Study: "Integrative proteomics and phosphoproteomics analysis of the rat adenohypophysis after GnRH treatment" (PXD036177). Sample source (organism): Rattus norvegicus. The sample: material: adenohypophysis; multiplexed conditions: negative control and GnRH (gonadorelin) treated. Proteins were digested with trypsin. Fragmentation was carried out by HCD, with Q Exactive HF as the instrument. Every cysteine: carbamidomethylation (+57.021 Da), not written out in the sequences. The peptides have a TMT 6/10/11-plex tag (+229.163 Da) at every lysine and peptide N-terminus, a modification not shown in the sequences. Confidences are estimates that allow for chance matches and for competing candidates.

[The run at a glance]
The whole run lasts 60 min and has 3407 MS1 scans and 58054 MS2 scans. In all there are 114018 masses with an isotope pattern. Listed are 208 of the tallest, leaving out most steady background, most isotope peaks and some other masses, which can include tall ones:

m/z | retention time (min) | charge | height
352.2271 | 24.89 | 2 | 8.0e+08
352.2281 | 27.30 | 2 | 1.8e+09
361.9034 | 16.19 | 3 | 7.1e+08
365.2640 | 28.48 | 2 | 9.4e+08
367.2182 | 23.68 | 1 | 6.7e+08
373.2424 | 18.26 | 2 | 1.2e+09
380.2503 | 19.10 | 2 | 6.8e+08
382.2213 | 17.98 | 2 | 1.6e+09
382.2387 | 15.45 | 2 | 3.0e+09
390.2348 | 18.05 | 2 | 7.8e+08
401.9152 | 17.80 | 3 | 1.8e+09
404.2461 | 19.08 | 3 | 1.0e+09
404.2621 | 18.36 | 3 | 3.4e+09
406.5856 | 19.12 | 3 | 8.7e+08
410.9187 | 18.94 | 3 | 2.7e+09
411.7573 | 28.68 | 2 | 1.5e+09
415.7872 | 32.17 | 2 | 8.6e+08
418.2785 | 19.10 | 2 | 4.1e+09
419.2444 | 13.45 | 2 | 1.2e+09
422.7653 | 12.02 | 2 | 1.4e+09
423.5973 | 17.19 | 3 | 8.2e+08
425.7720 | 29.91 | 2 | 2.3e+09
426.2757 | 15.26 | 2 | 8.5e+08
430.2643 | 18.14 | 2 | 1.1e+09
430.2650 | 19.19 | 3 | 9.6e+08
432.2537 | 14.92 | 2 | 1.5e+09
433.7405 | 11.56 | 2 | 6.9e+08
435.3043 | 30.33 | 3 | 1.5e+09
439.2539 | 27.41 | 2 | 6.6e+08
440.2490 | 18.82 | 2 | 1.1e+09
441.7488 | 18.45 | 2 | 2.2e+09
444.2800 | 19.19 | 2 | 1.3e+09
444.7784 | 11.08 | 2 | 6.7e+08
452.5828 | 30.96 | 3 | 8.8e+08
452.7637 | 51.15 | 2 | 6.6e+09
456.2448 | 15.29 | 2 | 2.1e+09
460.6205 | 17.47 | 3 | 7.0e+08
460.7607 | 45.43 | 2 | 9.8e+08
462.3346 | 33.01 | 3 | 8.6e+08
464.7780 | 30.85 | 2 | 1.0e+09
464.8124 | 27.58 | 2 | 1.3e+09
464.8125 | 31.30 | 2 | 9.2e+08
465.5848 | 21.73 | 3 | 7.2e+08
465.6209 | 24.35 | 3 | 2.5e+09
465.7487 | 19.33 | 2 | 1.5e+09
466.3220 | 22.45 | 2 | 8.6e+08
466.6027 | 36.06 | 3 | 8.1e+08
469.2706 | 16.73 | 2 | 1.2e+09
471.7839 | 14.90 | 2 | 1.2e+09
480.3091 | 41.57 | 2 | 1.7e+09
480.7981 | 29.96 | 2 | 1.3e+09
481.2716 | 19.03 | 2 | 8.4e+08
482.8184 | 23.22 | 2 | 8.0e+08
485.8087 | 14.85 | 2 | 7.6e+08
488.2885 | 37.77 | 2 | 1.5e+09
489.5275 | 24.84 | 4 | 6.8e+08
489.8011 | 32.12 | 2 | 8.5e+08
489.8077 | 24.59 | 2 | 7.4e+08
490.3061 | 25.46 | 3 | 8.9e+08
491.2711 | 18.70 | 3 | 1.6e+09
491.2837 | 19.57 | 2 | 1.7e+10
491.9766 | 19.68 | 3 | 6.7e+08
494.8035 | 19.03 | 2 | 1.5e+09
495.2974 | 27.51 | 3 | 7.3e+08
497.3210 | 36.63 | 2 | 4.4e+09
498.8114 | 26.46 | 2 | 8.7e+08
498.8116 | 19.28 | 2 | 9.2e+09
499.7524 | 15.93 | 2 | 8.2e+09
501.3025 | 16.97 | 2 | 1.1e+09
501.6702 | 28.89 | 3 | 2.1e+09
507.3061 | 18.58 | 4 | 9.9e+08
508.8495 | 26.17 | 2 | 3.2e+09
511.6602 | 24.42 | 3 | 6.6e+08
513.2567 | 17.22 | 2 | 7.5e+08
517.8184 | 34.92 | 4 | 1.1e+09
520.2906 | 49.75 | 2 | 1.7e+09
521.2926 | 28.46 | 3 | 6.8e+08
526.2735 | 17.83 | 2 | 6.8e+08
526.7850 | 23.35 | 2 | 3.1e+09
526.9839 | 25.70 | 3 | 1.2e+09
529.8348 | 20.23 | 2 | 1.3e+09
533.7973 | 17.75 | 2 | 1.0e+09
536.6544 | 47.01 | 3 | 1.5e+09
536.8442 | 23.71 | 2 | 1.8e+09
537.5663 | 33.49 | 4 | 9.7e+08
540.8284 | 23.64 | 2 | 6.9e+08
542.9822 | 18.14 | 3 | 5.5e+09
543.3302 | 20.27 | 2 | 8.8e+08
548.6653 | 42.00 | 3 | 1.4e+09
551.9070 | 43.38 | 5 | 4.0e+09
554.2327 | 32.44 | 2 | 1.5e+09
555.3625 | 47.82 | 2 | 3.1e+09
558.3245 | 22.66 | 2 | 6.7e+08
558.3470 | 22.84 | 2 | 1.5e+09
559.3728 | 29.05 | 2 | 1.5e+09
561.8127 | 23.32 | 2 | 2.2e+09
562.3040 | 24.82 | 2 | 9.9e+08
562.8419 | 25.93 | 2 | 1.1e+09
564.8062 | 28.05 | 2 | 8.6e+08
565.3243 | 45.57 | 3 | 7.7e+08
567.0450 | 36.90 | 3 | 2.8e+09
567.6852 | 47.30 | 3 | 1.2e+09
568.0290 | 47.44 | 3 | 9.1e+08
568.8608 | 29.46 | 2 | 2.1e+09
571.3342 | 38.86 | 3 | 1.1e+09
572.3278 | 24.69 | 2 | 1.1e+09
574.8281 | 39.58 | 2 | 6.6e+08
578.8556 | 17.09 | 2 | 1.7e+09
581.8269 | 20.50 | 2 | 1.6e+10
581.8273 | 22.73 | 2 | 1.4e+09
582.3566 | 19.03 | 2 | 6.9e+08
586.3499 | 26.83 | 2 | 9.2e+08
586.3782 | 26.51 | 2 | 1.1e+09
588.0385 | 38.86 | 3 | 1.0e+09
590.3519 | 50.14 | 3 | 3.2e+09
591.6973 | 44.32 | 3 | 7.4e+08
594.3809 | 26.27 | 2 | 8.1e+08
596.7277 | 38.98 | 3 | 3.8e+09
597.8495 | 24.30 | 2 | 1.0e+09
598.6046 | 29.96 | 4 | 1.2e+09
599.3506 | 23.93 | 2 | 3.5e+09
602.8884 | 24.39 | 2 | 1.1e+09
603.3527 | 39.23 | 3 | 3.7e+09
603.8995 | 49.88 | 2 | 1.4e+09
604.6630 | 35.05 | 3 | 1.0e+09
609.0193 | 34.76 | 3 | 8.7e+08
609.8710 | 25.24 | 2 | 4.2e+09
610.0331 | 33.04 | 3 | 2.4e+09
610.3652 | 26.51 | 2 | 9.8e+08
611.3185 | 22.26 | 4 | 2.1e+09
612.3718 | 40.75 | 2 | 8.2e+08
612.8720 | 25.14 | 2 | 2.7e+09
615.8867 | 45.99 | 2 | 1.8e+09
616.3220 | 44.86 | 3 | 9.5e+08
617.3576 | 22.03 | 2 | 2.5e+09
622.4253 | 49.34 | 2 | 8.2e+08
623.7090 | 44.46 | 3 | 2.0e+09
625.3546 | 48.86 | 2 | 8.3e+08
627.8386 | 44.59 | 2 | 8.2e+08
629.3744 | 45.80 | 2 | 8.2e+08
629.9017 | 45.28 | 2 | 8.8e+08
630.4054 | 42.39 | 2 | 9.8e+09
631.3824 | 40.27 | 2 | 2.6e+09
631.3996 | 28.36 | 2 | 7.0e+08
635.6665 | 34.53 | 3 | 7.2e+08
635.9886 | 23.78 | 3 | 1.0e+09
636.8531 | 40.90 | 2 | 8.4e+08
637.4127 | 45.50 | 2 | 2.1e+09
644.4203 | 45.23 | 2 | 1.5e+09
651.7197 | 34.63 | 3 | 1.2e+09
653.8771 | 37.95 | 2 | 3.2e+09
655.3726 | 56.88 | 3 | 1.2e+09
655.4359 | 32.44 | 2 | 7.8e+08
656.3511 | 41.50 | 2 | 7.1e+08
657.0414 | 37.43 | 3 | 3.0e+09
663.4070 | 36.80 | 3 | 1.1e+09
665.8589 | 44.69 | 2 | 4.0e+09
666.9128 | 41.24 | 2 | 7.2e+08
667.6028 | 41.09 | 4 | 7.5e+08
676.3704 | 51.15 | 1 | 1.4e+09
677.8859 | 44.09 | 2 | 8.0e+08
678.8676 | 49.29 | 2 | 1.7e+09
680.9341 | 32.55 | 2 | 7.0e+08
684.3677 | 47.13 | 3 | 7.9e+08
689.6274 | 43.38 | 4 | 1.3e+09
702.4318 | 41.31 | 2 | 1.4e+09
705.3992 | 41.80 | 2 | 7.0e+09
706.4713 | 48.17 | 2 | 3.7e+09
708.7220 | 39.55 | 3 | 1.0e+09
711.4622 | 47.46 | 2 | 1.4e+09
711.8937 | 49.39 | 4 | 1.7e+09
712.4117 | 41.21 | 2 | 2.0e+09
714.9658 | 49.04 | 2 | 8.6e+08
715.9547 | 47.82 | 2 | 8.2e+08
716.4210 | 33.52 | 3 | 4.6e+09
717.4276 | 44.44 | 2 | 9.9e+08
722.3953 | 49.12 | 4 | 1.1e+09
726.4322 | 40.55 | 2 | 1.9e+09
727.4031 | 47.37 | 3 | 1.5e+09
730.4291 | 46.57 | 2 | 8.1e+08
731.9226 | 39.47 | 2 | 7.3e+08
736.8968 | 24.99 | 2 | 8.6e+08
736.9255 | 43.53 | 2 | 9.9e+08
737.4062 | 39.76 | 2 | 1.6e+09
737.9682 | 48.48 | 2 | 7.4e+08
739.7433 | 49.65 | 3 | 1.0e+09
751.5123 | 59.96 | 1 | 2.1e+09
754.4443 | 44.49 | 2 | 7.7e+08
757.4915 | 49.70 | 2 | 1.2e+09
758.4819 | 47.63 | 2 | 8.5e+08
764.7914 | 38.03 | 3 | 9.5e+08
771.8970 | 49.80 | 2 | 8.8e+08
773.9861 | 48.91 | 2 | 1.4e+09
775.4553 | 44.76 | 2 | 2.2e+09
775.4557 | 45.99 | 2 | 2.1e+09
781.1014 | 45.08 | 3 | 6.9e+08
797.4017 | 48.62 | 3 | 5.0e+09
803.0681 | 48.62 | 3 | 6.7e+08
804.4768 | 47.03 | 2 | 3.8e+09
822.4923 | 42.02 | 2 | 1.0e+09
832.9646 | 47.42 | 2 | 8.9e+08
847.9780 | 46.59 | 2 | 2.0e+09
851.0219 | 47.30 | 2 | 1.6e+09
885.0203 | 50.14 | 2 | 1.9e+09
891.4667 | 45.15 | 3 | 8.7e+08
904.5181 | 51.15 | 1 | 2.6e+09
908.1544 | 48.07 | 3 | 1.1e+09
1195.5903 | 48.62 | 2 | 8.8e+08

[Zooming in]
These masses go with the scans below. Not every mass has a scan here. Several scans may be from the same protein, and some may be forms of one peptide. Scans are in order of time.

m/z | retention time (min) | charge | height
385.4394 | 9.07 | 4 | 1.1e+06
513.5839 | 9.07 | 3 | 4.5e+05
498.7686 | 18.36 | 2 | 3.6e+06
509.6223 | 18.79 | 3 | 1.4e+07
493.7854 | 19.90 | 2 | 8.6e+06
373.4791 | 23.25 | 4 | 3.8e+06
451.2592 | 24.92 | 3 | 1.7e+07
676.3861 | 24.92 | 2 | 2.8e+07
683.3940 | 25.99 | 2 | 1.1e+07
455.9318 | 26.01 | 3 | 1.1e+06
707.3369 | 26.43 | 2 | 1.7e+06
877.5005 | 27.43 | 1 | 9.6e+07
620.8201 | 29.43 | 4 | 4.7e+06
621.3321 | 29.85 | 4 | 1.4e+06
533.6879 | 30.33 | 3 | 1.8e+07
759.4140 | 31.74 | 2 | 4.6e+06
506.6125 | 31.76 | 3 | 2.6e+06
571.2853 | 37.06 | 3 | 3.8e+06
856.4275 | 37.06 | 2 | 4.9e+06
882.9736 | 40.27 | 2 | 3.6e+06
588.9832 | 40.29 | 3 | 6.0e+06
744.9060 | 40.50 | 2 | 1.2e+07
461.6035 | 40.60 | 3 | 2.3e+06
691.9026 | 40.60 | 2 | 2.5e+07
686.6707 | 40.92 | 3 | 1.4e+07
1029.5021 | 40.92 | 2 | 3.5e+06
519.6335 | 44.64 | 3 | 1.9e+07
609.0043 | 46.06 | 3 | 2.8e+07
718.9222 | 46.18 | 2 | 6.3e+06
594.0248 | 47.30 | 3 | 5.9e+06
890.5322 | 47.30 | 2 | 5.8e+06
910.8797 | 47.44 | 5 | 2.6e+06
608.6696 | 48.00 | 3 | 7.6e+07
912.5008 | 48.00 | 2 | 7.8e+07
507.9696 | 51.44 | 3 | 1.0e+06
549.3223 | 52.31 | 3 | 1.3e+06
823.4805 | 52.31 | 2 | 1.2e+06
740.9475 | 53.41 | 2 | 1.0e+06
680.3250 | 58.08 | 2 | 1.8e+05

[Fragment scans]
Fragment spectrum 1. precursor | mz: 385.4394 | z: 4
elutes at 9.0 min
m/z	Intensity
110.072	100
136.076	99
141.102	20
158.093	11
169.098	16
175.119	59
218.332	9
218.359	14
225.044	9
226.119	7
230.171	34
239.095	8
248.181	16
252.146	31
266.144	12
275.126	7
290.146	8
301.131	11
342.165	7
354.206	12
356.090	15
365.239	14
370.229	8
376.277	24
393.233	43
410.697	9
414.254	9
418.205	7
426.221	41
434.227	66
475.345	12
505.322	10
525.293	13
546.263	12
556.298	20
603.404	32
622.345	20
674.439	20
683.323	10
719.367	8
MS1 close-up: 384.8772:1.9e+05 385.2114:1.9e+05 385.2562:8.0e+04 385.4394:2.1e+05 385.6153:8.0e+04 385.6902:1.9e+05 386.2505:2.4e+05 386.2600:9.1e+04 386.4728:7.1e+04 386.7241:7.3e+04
Fragment annotation: 175.12 y1, 290.15 y2, 418.21 y3, 546.26 y4, 683.32 y5, 342.17 y5 2+, 410.70 y6 2+, 393.23 b1, 556.30 b2, 719.37 b3, 158.09 y1-NH3, 365.24 a1, 275.13 HH internal, 301.13 YH internal, 110.07 imm. H, 136.08 imm. Y, 230.17 tag ion
Proposed sequence: YYYHHQQDR 0.99
From: Heterogeneous nuclear ribonucleoprotein U-like protein 2 (Hnrnpul2, A6HZV0)

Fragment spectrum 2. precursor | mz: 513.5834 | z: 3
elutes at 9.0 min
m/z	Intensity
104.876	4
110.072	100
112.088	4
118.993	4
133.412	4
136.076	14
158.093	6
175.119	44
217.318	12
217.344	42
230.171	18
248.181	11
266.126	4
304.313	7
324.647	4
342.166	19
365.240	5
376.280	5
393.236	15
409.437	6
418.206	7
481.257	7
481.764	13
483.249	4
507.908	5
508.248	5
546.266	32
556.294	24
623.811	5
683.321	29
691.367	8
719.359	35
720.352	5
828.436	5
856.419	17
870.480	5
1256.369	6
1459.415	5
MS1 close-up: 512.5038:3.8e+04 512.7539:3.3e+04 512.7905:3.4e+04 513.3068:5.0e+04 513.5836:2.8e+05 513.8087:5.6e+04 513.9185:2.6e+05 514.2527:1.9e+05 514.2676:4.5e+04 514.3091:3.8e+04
The same neutral mass as scan 1, at another charge and at about the same time. Shared peaks include scan 1's b1, b2, b3, y1, y3, y4, y5 and y5 2+.
Fragment annotation: 175.12 y1, 418.21 y3, 546.27 y4, 683.32 y5, 342.17 y5 2+, 393.24 b1, 556.29 b2, 719.36 b3, 856.42 b4, 158.09 y1-NH3, 365.24 a1, 691.37 a3, 507.91 precursor-NH3 3+, 266.13 HQ internal, 110.07 imm. H, 112.09 imm. R-NH3, 136.08 imm. Y, 230.17 tag ion
Proposed sequence: YYYHHQQDR 0.99
From: Heterogeneous nuclear ribonucleoprotein U-like protein 2 (Hnrnpul2, A6HZV0)

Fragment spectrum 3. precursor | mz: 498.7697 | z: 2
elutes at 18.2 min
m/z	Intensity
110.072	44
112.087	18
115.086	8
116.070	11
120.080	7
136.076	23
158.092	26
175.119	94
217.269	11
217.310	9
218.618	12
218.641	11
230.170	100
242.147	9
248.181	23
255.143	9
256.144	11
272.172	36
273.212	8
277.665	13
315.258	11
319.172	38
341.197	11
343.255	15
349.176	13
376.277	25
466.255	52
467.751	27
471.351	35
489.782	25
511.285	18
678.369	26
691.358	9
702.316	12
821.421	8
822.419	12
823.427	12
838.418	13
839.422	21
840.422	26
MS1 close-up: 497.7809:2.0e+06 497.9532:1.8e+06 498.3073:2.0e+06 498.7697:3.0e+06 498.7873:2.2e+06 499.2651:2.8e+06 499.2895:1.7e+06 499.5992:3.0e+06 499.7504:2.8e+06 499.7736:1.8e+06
Fragment annotation: 175.12 y1, 319.17 y3, 343.26 b1, 678.37 b4, 822.42 b6, 158.09 y1-NH3, 315.26 a1, 112.09 imm. R-NH3, 136.08 imm. Y, 230.17 tag ion
Proposed sequence: LGYDGSR 0.85
From: Coiled-coil and C2 domain-containing protein 1A (Cc2d1a, Q66HA5)

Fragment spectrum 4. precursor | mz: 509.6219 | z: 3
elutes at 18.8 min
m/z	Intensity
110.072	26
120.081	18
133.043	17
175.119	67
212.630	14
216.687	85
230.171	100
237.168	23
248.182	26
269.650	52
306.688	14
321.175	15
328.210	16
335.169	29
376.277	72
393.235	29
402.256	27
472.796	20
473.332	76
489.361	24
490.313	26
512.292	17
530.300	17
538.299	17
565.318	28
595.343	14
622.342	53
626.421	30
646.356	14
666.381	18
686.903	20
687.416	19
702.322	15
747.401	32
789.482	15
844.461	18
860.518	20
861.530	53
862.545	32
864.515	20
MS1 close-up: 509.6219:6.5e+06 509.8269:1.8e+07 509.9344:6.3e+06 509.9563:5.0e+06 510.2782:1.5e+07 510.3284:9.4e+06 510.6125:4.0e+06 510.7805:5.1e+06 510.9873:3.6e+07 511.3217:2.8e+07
Fragment annotation: 175.12 y1, 646.36 y6, 747.40 y7, 844.46 y8, 306.69 b3 2+, 512.29 b8 2+, 595.34 b3-NH3, 666.38 b4-NH3, 230.17 tag ion
Proposed sequence: RPEAPTAALSER 0.99
From: RCAN family member 3 (Rcan3, F7ENE7)

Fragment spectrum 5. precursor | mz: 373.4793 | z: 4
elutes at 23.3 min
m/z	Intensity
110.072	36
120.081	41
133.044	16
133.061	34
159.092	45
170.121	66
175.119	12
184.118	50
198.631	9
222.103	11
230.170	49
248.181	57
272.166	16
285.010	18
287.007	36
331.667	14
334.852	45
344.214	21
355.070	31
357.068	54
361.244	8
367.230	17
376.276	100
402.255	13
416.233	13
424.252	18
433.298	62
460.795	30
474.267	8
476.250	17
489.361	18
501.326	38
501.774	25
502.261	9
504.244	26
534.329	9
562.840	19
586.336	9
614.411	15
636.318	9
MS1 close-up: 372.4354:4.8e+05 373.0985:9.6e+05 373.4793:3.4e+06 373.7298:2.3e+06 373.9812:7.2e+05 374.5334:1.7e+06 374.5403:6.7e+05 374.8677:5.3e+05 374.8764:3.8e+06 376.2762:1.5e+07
Fragment annotation: nothing assigned
Proposed sequence: no reliable match

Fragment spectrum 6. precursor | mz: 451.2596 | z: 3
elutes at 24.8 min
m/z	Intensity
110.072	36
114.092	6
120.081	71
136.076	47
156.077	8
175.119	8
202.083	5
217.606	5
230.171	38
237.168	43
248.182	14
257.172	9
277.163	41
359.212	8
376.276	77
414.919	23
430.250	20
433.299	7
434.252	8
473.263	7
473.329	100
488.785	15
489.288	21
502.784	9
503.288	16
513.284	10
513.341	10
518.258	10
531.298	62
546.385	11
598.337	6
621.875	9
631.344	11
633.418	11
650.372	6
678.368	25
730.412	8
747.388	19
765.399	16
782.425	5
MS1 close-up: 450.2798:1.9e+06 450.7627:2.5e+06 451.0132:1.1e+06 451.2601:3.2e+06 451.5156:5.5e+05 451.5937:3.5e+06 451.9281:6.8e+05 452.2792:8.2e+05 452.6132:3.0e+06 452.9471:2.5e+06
Fragment annotation: 376.28 y1, 473.33 y2, 237.17 y2 2+, 359.21 b1, 430.25 b2, 531.30 b3, 678.37 b4, 765.40 b5, 513.28 b3-H2O, 747.39 b5-H2O, 650.37 a4, 202.08 SN internal, 120.08 imm. F, 230.17 tag ion
Proposed sequence: EATFSNPK 0.99
From: Cold shock domain-containing protein E1 (Csde1, P18395)

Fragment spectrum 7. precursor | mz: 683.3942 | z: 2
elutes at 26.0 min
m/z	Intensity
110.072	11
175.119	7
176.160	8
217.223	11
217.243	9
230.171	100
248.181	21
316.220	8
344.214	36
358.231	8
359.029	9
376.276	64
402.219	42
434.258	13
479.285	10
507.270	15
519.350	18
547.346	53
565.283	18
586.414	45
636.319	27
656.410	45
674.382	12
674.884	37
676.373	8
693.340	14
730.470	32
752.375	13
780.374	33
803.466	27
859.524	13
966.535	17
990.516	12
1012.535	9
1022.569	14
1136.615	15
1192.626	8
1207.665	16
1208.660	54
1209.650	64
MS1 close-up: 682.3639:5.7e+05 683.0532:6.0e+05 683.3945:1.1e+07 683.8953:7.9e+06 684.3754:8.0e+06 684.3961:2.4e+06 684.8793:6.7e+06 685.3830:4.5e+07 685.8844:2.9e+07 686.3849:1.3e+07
Fragment annotation: 376.28 y1, 586.41 y3, 730.47 y5, 1022.57 y7, 344.21 b1, 507.27 b2, 636.32 b3, 693.34 b4, 780.37 b5, 990.52 b7, 656.41 y4-NH3, 316.22 a1, 479.29 a2, 752.38 a5, 674.38 precursor-H2O 2+, 674.88 precursor-NH3 2+, 230.17 tag ion
Proposed sequence: NYEGSPIK 0.98
From: Nucleophosmin (Npm1, P13084)

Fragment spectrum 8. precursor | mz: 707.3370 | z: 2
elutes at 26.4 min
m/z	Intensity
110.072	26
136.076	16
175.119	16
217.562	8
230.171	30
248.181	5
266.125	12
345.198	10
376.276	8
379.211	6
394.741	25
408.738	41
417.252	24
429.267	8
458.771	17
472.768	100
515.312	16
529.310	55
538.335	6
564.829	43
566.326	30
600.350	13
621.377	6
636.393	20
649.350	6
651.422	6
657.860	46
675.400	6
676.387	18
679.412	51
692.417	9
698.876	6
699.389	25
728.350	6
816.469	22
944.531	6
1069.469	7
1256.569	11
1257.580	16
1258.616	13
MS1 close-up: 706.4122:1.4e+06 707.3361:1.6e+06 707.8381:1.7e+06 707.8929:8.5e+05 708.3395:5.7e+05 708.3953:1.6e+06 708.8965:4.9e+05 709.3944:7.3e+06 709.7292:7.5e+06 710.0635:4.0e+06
Fragment annotation: 175.12 y1, 1069.47 y8, 345.20 b1, 728.35 b4, 136.08 imm. Y, 230.17 tag ion
Proposed sequence: N(+0.98)YYGYQGYR 0.40
From: Heterogeneous nuclear ribonucleoprotein U-like protein 2 (Hnrnpul2, A6HZV0), if the peptide is right

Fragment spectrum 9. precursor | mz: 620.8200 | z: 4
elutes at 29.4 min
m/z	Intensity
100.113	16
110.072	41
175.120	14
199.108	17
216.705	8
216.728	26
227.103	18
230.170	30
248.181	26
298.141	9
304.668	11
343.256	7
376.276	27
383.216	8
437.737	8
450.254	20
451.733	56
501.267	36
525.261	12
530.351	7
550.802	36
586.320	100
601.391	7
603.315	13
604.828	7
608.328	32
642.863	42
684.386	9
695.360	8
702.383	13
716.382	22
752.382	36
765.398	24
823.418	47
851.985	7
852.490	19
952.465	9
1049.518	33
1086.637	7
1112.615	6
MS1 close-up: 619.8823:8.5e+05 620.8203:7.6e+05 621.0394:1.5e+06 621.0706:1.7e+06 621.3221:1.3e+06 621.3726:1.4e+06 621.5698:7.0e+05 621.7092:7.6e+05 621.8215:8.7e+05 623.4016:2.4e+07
Fragment annotation: 175.12 y1, 383.22 y3, 608.33 y5, 304.67 y5 2+, 695.36 y6, 752.38 y7, 823.42 y8, 952.47 y9, 1049.52 y10, 525.26 y10 2+, 765.40 b5, 451.73 b6 2+, 501.27 b7 2+, 550.80 b8 2+, 586.32 b9 2+, 642.86 b10 2+, 716.38 b11 2+, 199.11 PE-CO internal, 227.10 PE internal, 298.14 PEA internal, 110.07 imm. H, 230.17 tag ion
Proposed sequence: TFTGEHVVALM(+15.99)PEAGSPQHAR 0.99
From: Ganglioside-induced differentiation-associated protein 1-like 1 (Gdap1l1, B4F774)

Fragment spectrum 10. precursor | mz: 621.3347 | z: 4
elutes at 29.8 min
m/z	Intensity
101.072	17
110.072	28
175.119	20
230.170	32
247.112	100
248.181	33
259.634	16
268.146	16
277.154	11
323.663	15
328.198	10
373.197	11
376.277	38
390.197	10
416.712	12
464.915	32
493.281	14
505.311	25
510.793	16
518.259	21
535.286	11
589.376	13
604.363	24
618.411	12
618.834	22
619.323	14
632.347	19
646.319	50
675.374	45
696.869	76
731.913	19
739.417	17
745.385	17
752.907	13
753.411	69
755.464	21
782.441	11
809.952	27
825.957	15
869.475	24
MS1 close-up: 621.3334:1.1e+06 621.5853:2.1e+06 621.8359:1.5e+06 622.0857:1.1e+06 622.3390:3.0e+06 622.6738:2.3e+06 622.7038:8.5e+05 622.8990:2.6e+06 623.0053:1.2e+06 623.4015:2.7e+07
Fragment annotation: 376.28 y1, 505.31 y2, 618.41 y3, 755.46 y4, 510.79 y6 2+, 618.83 y8 2+, 675.37 y9 2+, 731.91 y10 2+, 782.44 y11 2+, 825.96 y12 2+, 869.48 y13 2+, 390.20 b1, 518.26 b2, 646.32 b3, 745.39 b4, 101.07 imm. Q, 110.07 imm. H, 230.17 tag ion
Proposed sequence: CQQVSSTILTDHQHLEK 0.99
From: Protection of telomeres protein 1 (Pot1, A0A0G2JX31)

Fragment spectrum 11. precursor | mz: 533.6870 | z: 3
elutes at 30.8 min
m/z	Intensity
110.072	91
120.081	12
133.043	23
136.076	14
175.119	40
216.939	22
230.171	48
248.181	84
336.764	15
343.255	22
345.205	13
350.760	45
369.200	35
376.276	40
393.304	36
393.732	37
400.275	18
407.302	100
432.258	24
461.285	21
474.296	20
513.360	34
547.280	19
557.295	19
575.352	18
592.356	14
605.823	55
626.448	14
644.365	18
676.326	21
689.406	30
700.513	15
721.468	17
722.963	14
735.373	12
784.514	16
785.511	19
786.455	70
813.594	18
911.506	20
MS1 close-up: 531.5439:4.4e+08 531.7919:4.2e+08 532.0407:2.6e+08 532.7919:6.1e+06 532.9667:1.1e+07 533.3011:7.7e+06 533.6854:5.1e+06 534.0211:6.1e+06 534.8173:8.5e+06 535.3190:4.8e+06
Fragment annotation: 376.28 y1, 592.36 y3, 689.41 y4, 345.21 y4 2+, 786.46 y5, 393.73 y5 2+, 700.51 b2, 350.76 b2 2+, 813.59 b3, 407.30 b3 2+, 230.17 tag ion
Proposed sequence: KLLPPSEK 0.98
From: Heterogeneous nuclear ribonucleoprotein U-like protein 2 (Hnrnpul2, A6HZV0)

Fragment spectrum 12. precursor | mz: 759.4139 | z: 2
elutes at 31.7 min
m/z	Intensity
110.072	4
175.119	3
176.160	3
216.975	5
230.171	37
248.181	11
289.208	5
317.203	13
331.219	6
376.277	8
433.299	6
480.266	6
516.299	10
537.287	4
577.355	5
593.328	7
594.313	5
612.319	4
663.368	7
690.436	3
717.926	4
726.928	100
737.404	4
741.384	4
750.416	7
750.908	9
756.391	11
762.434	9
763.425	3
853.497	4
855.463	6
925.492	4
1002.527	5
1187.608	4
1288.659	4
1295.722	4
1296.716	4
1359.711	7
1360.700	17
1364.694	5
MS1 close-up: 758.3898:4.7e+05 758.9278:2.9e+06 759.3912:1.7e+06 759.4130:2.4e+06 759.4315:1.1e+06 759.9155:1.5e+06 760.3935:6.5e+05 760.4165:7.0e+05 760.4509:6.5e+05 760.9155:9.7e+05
Fragment annotation: 376.28 y1, 433.30 y2, 593.33 y3, 756.39 y4, 855.46 y5, 1002.53 y6, 1187.61 y8, 594.31 y8 2+, 331.22 b1, 516.30 b3, 663.37 b4, 762.43 b5, 925.49 b6, 750.42 precursor-H2O 2+, 750.91 precursor-NH3 2+, 230.17 tag ion
Proposed sequence: TGQFVYCGK 0.99
From: Large ribosomal subunit protein uL2 (Rpl8, P62919)

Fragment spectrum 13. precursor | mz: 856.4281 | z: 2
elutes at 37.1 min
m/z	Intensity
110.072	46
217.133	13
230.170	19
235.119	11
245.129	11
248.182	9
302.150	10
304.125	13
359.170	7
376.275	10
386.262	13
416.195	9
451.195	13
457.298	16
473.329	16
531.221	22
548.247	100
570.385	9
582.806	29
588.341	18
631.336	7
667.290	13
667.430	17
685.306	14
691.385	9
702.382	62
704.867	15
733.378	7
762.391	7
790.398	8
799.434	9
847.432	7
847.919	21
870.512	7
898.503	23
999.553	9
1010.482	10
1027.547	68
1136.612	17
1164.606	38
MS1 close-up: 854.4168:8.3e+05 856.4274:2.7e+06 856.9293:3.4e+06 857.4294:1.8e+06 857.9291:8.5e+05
Fragment annotation: 304.13 y4, 451.20 y5, 548.25 y6, 685.31 y7, 386.26 b2, 457.30 b3, 588.34 b4, 702.38 b5, 799.43 b6, 898.50 b7, 1027.55 b8, 1164.61 b9, 582.81 b9 2+, 631.34 b10 2+, 704.87 b11 2+, 733.38 b12 2+, 790.40 b14 2+, 531.22 y6-NH3, 870.51 a7, 999.55 a8, 1136.61 a9, 847.92 precursor-NH3 2+, 217.13 PF-CO internal, 235.12 HP internal, 245.13 PF internal, 302.15 PFG internal, 359.17 PFGG internal, 416.20 VAMN internal, 110.07 imm. H, 230.17 tag ion
Proposed sequence: GVAMNPVEHPFGGGN 0.99
From: Large ribosomal subunit protein uL2 (Rpl8, P62919)

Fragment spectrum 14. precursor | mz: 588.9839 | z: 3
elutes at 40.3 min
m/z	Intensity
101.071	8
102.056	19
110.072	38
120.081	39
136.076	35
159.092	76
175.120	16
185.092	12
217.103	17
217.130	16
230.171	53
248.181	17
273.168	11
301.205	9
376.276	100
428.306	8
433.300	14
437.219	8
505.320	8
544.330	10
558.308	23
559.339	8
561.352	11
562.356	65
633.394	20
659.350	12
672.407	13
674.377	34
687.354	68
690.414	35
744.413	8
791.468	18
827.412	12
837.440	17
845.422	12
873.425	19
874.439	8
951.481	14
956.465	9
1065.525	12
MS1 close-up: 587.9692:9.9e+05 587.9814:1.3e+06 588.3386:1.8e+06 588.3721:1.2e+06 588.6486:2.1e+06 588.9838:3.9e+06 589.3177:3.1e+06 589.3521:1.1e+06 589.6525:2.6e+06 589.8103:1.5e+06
Fragment annotation: 376.28 y1, 562.36 y2, 633.39 y3, 690.41 y4, 791.47 y5, 301.21 b1, 558.31 b3, 687.35 b4, 873.43 b5, 273.17 y2-NH3 2+, 672.41 y4-H2O, 956.47 b6-H2O, 101.07 imm. Q, 102.06 imm. E, 159.09 imm. W, 230.17 tag ion
Proposed sequence: AQEEWTTGAWK 0.99
From: Secretory carrier-associated membrane protein 5 (Scamp5, Q9JKE3)

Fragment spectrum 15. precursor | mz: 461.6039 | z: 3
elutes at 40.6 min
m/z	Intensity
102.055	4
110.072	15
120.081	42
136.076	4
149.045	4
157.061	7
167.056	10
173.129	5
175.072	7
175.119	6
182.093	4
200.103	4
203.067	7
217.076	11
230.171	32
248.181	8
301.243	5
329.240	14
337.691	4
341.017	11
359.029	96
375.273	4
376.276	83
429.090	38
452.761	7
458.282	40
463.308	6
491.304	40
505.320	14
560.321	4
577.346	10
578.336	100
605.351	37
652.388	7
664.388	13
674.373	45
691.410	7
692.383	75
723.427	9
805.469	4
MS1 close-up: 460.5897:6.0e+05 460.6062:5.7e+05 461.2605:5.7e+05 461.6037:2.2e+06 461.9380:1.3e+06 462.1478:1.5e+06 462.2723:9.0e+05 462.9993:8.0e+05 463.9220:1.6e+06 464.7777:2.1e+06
Fragment annotation: 376.28 y1, 491.30 y2, 578.34 y3, 329.24 b1, 458.28 b2, 605.35 b3, 692.38 b4, 805.47 b5, 560.32 y3-H2O, 674.37 b4-H2O, 301.24 a1, 664.39 a4, 175.07 SD-CO internal, 203.07 SD internal, 102.06 imm. E, 120.08 imm. F, 230.17 tag ion
Proposed sequence: VEFSISDK 0.99
From: Cold shock domain-containing protein E1 (Csde1, P18395)

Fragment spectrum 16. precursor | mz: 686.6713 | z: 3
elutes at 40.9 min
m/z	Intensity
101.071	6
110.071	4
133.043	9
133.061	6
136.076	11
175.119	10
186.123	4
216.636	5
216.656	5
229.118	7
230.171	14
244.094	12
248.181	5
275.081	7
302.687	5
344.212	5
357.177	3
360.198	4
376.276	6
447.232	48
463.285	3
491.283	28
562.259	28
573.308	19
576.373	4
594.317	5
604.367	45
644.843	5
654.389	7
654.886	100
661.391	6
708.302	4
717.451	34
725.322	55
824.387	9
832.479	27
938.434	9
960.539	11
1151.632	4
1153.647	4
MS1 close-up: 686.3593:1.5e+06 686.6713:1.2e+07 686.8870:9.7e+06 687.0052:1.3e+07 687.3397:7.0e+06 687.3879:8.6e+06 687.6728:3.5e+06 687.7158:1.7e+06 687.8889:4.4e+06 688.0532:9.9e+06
Fragment annotation: 175.12 y1, 360.20 y3, 447.23 y4, 562.26 y5, 725.32 y6, 824.39 y7, 938.43 y8, 344.21 b1, 491.28 b2, 604.37 b3, 717.45 b4, 832.48 b5, 960.54 b6, 708.30 y6-NH3, 463.29 a2, 576.37 a3, 229.12 LD internal, 244.09 DQ internal, 275.08 CN internal, 357.18 LDQ internal, 101.07 imm. Q, 133.04 imm. C(cam), 136.08 imm. Y, 230.17 tag ion
Proposed sequence: NFILDQCNVYN(+0.98)SGQR 0.99
From: Heterogeneous nuclear ribonucleoprotein U-like protein 2 (Hnrnpul2, A6HZV0)

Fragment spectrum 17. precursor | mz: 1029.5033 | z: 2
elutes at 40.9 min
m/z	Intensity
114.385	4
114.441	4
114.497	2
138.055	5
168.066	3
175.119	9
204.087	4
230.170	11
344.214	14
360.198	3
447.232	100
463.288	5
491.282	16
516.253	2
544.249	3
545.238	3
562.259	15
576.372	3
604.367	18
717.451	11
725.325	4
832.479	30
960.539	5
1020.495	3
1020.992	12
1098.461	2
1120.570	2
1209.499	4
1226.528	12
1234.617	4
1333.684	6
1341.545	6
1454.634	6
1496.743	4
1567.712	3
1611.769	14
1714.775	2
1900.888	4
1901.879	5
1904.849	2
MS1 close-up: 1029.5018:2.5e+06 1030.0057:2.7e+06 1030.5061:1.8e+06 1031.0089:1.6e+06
Same neutral mass as scan 16, in a different charge state and at about the same time. Recurring here: that scan's b4, b5, b6, y1, y3, y4, y5 and y6.
Fragment annotation: 175.12 y1, 360.20 y3, 447.23 y4, 562.26 y5, 725.33 y6, 1098.46 y9, 1226.53 y10, 1341.55 y11, 1454.63 y12, 1567.71 y13, 1714.78 y14, 344.21 b1, 491.28 b2, 604.37 b3, 717.45 b4, 832.48 b5, 960.54 b6, 1120.57 b7, 1234.62 b8, 1333.68 b9, 1496.74 b10, 1611.77 b11, 544.25 y5-H2O, 545.24 y5-NH3, 1209.50 y10-NH3, 463.29 a2, 576.37 a3, 1020.50 precursor-H2O 2+, 1020.99 precursor-NH3 2+, 230.17 tag ion
Proposed sequence: NFILDQCNVYN(+0.98)SGQR 0.99
From: Heterogeneous nuclear ribonucleoprotein U-like protein 2 (Hnrnpul2, A6HZV0)

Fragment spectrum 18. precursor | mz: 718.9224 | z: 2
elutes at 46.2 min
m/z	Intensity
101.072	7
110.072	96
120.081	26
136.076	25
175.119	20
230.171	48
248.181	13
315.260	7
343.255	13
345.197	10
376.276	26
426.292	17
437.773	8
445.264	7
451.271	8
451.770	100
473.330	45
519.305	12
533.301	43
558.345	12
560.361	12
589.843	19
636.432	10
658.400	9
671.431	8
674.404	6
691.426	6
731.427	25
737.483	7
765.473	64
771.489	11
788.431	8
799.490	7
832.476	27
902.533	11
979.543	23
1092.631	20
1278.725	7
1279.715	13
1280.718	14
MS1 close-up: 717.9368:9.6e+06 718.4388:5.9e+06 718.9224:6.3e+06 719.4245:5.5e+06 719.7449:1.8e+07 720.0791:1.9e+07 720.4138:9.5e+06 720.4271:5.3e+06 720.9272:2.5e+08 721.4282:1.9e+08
Fragment annotation: 175.12 y1, 1092.63 y9, 345.20 b1, 658.40 b4, 771.49 b5, 101.07 imm. Q, 136.08 imm. Y, 230.17 tag ion
Proposed sequence: DVTLLYSQLR 0.90
From: Putative tRNA (cytidine(32)/guanosine(34)-2'-O)-methyltransferase (Ftsj1, D3ZZA1)

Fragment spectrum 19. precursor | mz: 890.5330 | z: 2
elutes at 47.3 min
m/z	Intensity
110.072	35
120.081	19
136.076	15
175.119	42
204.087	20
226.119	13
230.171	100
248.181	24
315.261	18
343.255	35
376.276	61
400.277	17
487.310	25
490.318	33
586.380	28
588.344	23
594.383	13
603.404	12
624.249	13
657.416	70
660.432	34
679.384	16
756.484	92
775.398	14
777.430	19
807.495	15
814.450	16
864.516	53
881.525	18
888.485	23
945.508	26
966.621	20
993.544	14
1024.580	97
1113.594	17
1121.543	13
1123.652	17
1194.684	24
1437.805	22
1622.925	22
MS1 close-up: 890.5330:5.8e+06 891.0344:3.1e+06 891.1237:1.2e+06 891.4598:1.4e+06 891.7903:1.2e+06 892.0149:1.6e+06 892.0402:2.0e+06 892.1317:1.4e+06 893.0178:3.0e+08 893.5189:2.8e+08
Fragment annotation: 175.12 y1, 588.34 y5, 814.45 y7, 1024.58 y9, 1123.65 y10, 1194.68 y11, 1437.81 y14, 343.26 b1, 400.28 b2, 487.31 b3, 586.38 b4, 657.42 b5, 756.48 b6, 966.62 b8, 315.26 a1, 881.53 precursor-H2O 2+, 230.17 tag ion
Proposed sequence: LGSVAVPLPESNIVR 0.99
From: Galanin peptides (Gal, P10683)
Probable co-eluting peptide: GIGM(+15.99)GNLGPAGM(+15.99)GMEGIGFGINK (3+), giving 376.28 y1, 490.32 y2, 603.40 y3, 775.40 b6, 807.50 y5, 864.52 y6, 888.49 b7, 945.51 b8, 1113.59 b10

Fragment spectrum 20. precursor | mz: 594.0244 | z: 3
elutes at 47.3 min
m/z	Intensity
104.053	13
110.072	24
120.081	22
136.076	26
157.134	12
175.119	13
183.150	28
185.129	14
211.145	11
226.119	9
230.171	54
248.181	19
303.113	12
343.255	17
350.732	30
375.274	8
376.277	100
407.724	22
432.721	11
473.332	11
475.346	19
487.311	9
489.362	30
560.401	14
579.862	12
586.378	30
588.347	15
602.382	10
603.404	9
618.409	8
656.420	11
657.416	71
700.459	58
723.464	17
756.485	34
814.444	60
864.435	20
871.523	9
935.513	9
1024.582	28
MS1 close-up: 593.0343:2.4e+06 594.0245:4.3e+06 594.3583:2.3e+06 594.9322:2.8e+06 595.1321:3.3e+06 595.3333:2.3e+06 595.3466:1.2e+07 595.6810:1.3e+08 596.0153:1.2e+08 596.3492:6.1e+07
Same neutral mass as scan 19, at another charge and at about the same time. Shared peaks include that scan's b3, b4, b5, b6, y1, y5, y7 and y9.
Fragment annotation: 175.12 y1, 588.35 y5, 814.44 y7, 407.72 y7 2+, 1024.58 y9, 343.26 b1, 487.31 b3, 586.38 b4, 657.42 b5, 756.49 b6, 230.17 tag ion
Proposed sequence: LGSVAVPLPESNIVR 0.99
From: Galanin peptides (Gal, P10683)

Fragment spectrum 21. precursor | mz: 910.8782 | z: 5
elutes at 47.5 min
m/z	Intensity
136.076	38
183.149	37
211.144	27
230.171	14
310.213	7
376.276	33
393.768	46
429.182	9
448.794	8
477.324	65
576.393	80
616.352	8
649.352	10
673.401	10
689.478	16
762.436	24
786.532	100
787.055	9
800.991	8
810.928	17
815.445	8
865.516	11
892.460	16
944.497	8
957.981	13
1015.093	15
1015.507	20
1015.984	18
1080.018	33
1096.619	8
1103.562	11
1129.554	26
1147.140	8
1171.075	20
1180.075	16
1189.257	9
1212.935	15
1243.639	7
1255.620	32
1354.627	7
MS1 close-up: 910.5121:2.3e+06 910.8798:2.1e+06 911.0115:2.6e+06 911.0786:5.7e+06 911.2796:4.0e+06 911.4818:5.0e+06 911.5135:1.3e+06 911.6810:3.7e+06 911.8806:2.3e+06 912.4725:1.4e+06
Fragment annotation: 376.28 y1, 477.32 y2, 576.39 y3, 689.48 y4, 786.53 y5, 393.77 y5 2+, 800.99 y10 2+, 865.52 y11 2+, 1015.09 y14 2+, 1096.62 y15 2+, 1147.14 y16 2+, 649.35 b4, 762.44 b5, 673.40 b8 2+, 810.93 b10 2+, 892.46 b11 2+, 957.98 b12 2+, 1015.51 b13 2+, 1080.02 b14 2+, 1129.55 b15 2+, 1180.08 b16 2+, 1354.63 b19 2+, 1189.26 b24 3+, 1212.94 b25 3+, 1255.62 b26 3+, 448.79 y6-H2O 2+, 1171.08 b16-H2O 2+, 183.15 LP-CO internal, 211.14 LP internal, 310.21 PIV internal, 616.35 EKE internal, 136.08 imm. Y, 230.17 tag ion
Proposed sequence: ANFSLPEKCDYMDEVTYGELEKEEAQPIVTK 0.99
From: Heterogeneous nuclear ribonucleoprotein U-like protein 2 (Hnrnpul2, A6HZV0)

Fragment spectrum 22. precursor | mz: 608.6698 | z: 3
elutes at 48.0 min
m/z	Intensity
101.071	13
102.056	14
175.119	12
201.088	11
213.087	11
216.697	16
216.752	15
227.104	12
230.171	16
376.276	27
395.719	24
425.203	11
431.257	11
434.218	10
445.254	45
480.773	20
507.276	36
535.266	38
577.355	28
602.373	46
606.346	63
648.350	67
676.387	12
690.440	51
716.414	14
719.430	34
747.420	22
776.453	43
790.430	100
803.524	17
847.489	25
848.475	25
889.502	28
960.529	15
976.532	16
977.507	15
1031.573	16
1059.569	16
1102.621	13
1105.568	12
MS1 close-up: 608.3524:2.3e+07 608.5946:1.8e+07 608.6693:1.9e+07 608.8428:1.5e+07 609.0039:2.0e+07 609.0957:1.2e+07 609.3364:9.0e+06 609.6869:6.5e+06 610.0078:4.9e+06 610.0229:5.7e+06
Fragment annotation: 175.12 y1, 434.22 y3, 535.27 y4, 648.35 y5, 747.42 y6, 848.48 y7, 977.51 y8, 1105.57 y10, 507.28 b2, 606.35 b3, 719.43 b4, 776.45 b5, 847.49 b6, 976.53 b7, 1059.57 b8-H2O, 201.09 AE internal, 101.07 imm. Q, 102.06 imm. E, 230.17 tag ion
Proposed sequence: YNVLGAETVLTQMR 0.99
From: Heterogeneous nuclear ribonucleoprotein U-like protein 2 (Hnrnpul2, A6HZV0)

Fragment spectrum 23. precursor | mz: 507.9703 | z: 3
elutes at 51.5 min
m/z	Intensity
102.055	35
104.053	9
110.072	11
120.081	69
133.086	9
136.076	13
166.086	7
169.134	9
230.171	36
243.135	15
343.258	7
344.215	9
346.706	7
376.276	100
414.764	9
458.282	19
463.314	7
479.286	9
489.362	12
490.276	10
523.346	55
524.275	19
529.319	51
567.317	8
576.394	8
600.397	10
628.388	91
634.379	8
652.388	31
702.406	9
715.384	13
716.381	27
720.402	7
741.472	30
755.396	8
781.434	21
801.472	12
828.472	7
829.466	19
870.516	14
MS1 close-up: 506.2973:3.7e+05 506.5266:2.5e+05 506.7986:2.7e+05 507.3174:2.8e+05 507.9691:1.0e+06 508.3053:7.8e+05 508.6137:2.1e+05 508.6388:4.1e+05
Fragment annotation: 376.28 y1, 523.35 y2, 652.39 y3, 781.43 y4, 343.26 b1, 458.28 b2, 529.32 b3, 628.39 b4, 741.47 b5, 870.52 b6, 634.38 y3-H2O, 600.40 a4, 243.14 LE internal, 102.06 imm. E, 120.08 imm. F, 230.17 tag ion
Proposed sequence: LDAVLEEFK 0.99
From: Metal transporter (Cnnm3, D4ACK7)

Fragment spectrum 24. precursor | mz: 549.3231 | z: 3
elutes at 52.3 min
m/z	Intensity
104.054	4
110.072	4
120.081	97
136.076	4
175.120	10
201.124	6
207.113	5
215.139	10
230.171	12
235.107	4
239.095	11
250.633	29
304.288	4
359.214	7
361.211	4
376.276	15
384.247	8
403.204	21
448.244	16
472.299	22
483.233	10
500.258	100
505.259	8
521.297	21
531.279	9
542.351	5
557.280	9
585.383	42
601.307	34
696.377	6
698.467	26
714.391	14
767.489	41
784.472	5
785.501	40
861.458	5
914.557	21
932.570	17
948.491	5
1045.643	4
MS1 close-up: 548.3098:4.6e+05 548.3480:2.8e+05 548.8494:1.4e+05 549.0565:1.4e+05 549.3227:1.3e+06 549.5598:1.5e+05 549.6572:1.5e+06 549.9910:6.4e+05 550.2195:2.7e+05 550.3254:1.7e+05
Fragment annotation: 175.12 y1, 403.20 y4, 500.26 y5, 250.63 y5 2+, 601.31 y6, 714.39 y7, 861.46 y8, 948.49 y9, 359.21 b1, 472.30 b2, 585.38 b3, 698.47 b4, 785.50 b5, 932.57 b6, 1045.64 b7, 483.23 y5-NH3, 696.38 y7-H2O, 767.49 b5-H2O, 914.56 b6-H2O, 201.12 LS internal, 207.11 SF-CO internal, 215.14 LT internal, 235.11 SF internal, 120.08 imm. F, 230.17 tag ion
Proposed sequence: EILLSFLTPGGNR 0.99
From: T-complex protein 11-like protein 2 (Tcp11l2, Q568Z0)

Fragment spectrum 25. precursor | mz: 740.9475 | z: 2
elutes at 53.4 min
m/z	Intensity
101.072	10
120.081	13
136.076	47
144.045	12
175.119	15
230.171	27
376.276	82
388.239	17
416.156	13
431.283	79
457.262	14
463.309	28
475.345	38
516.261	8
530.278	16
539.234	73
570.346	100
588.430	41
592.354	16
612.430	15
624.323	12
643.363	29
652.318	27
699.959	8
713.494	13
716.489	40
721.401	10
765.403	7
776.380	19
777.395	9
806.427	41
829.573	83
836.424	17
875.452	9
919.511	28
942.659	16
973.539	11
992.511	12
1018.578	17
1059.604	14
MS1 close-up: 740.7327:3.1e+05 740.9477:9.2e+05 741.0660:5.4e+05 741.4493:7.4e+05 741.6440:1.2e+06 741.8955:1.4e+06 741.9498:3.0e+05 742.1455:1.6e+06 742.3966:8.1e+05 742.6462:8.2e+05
Fragment annotation: nothing assigned
Proposed sequence: unknown

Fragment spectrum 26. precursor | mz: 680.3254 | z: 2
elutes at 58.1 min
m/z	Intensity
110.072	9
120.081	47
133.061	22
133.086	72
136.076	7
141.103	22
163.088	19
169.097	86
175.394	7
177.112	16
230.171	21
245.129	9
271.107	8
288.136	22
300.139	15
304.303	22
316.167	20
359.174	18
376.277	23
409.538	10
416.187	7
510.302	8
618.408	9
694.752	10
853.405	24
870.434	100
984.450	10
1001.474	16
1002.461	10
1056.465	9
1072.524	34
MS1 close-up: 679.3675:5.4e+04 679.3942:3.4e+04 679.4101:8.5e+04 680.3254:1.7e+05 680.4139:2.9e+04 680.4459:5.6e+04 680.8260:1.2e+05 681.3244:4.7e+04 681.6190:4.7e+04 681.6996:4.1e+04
Fragment annotation: nothing assigned
Proposed sequence: unknown

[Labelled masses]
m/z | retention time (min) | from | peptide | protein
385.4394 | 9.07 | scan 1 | YYYHHQQDR | Hnrnpul2
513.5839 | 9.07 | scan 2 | YYYHHQQDR | Hnrnpul2
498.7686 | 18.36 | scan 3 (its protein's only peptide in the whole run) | LGYDGSR | Cc2d1a (rests on one peptide)
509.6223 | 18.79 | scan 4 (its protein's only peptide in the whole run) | RPEAPTAALSER | Rcan3 (rests on one peptide)
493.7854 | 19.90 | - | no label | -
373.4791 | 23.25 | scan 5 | no label | -
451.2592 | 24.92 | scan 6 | EATFSNPK | Csde1
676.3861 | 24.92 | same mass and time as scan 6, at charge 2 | EATFSNPK | Csde1
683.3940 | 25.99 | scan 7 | NYEGSPIK | Npm1
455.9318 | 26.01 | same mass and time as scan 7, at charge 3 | NYEGSPIK | Npm1
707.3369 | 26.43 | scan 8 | N(+0.98)YYGYQGYR (only a guess) | Hnrnpul2, if the peptide is right
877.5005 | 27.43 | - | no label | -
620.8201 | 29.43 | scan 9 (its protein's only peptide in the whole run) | TFTGEHVVALM(+15.99)PEAGSPQHAR | Gdap1l1 (rests on one peptide)
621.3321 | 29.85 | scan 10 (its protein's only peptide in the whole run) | CQQVSSTILTDHQHLEK | Pot1 (rests on one peptide)
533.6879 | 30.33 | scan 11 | KLLPPSEK | Hnrnpul2
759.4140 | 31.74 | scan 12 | TGQFVYCGK | Rpl8
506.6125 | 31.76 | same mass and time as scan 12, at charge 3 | TGQFVYCGK | Rpl8
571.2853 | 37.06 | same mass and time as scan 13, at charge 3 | GVAMNPVEHPFGGGN | Rpl8
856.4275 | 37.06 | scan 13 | GVAMNPVEHPFGGGN | Rpl8
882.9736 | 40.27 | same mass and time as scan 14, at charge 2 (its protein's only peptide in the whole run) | AQEEWTTGAWK | Scamp5 (rests on one peptide)
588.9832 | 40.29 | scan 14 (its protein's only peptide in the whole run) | AQEEWTTGAWK | Scamp5 (rests on one peptide)
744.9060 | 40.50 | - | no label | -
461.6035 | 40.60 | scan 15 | VEFSISDK | Csde1
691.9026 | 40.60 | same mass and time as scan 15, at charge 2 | VEFSISDK | Csde1
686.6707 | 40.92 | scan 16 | NFILDQCNVYN(+0.98)SGQR | Hnrnpul2
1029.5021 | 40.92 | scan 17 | NFILDQCNVYN(+0.98)SGQR | Hnrnpul2
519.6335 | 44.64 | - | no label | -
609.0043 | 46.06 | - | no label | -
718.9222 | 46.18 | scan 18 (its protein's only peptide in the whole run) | DVTLLYSQLR | Ftsj1 (rests on one peptide)
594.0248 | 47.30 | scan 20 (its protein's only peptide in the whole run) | LGSVAVPLPESNIVR | Gal (rests on one peptide)
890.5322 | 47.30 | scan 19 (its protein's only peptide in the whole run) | LGSVAVPLPESNIVR | Gal (rests on one peptide)
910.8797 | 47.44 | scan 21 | ANFSLPEKCDYMDEVTYGELEKEEAQPIVTK | Hnrnpul2
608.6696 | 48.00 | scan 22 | YNVLGAETVLTQMR | Hnrnpul2
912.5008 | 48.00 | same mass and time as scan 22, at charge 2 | YNVLGAETVLTQMR | Hnrnpul2
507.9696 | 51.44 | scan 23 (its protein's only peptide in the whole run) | LDAVLEEFK | Cnnm3 (rests on one peptide)
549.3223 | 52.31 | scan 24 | EILLSFLTPGGNR | Tcp11l2
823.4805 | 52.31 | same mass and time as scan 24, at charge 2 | EILLSFLTPGGNR | Tcp11l2
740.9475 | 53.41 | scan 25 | no label | -
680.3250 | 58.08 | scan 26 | no label | -

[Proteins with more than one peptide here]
- Scans 1, 2, 11, 16, 17, 21 and 22: 5 peptides of Heterogeneous nuclear ribonucleoprotein U-like protein 2 (Hnrnpul2, A6HZV0). These scans cover residues 492-505, 543-557, 605-635, 642-649 and 736-744 of its 758 residues. Scan 8 may belong here too.
- Scans 6 and 15: 2 peptides of Cold shock domain-containing protein E1 (Csde1, P18395). These scans cover residues 435-442 and 489-496 of its 798 residues.
- Scans 12 and 13: 2 peptides of Large ribosomal subunit protein uL2 (Rpl8, P62919). These scans cover residues 84-92 and 201-215 of its 257 residues.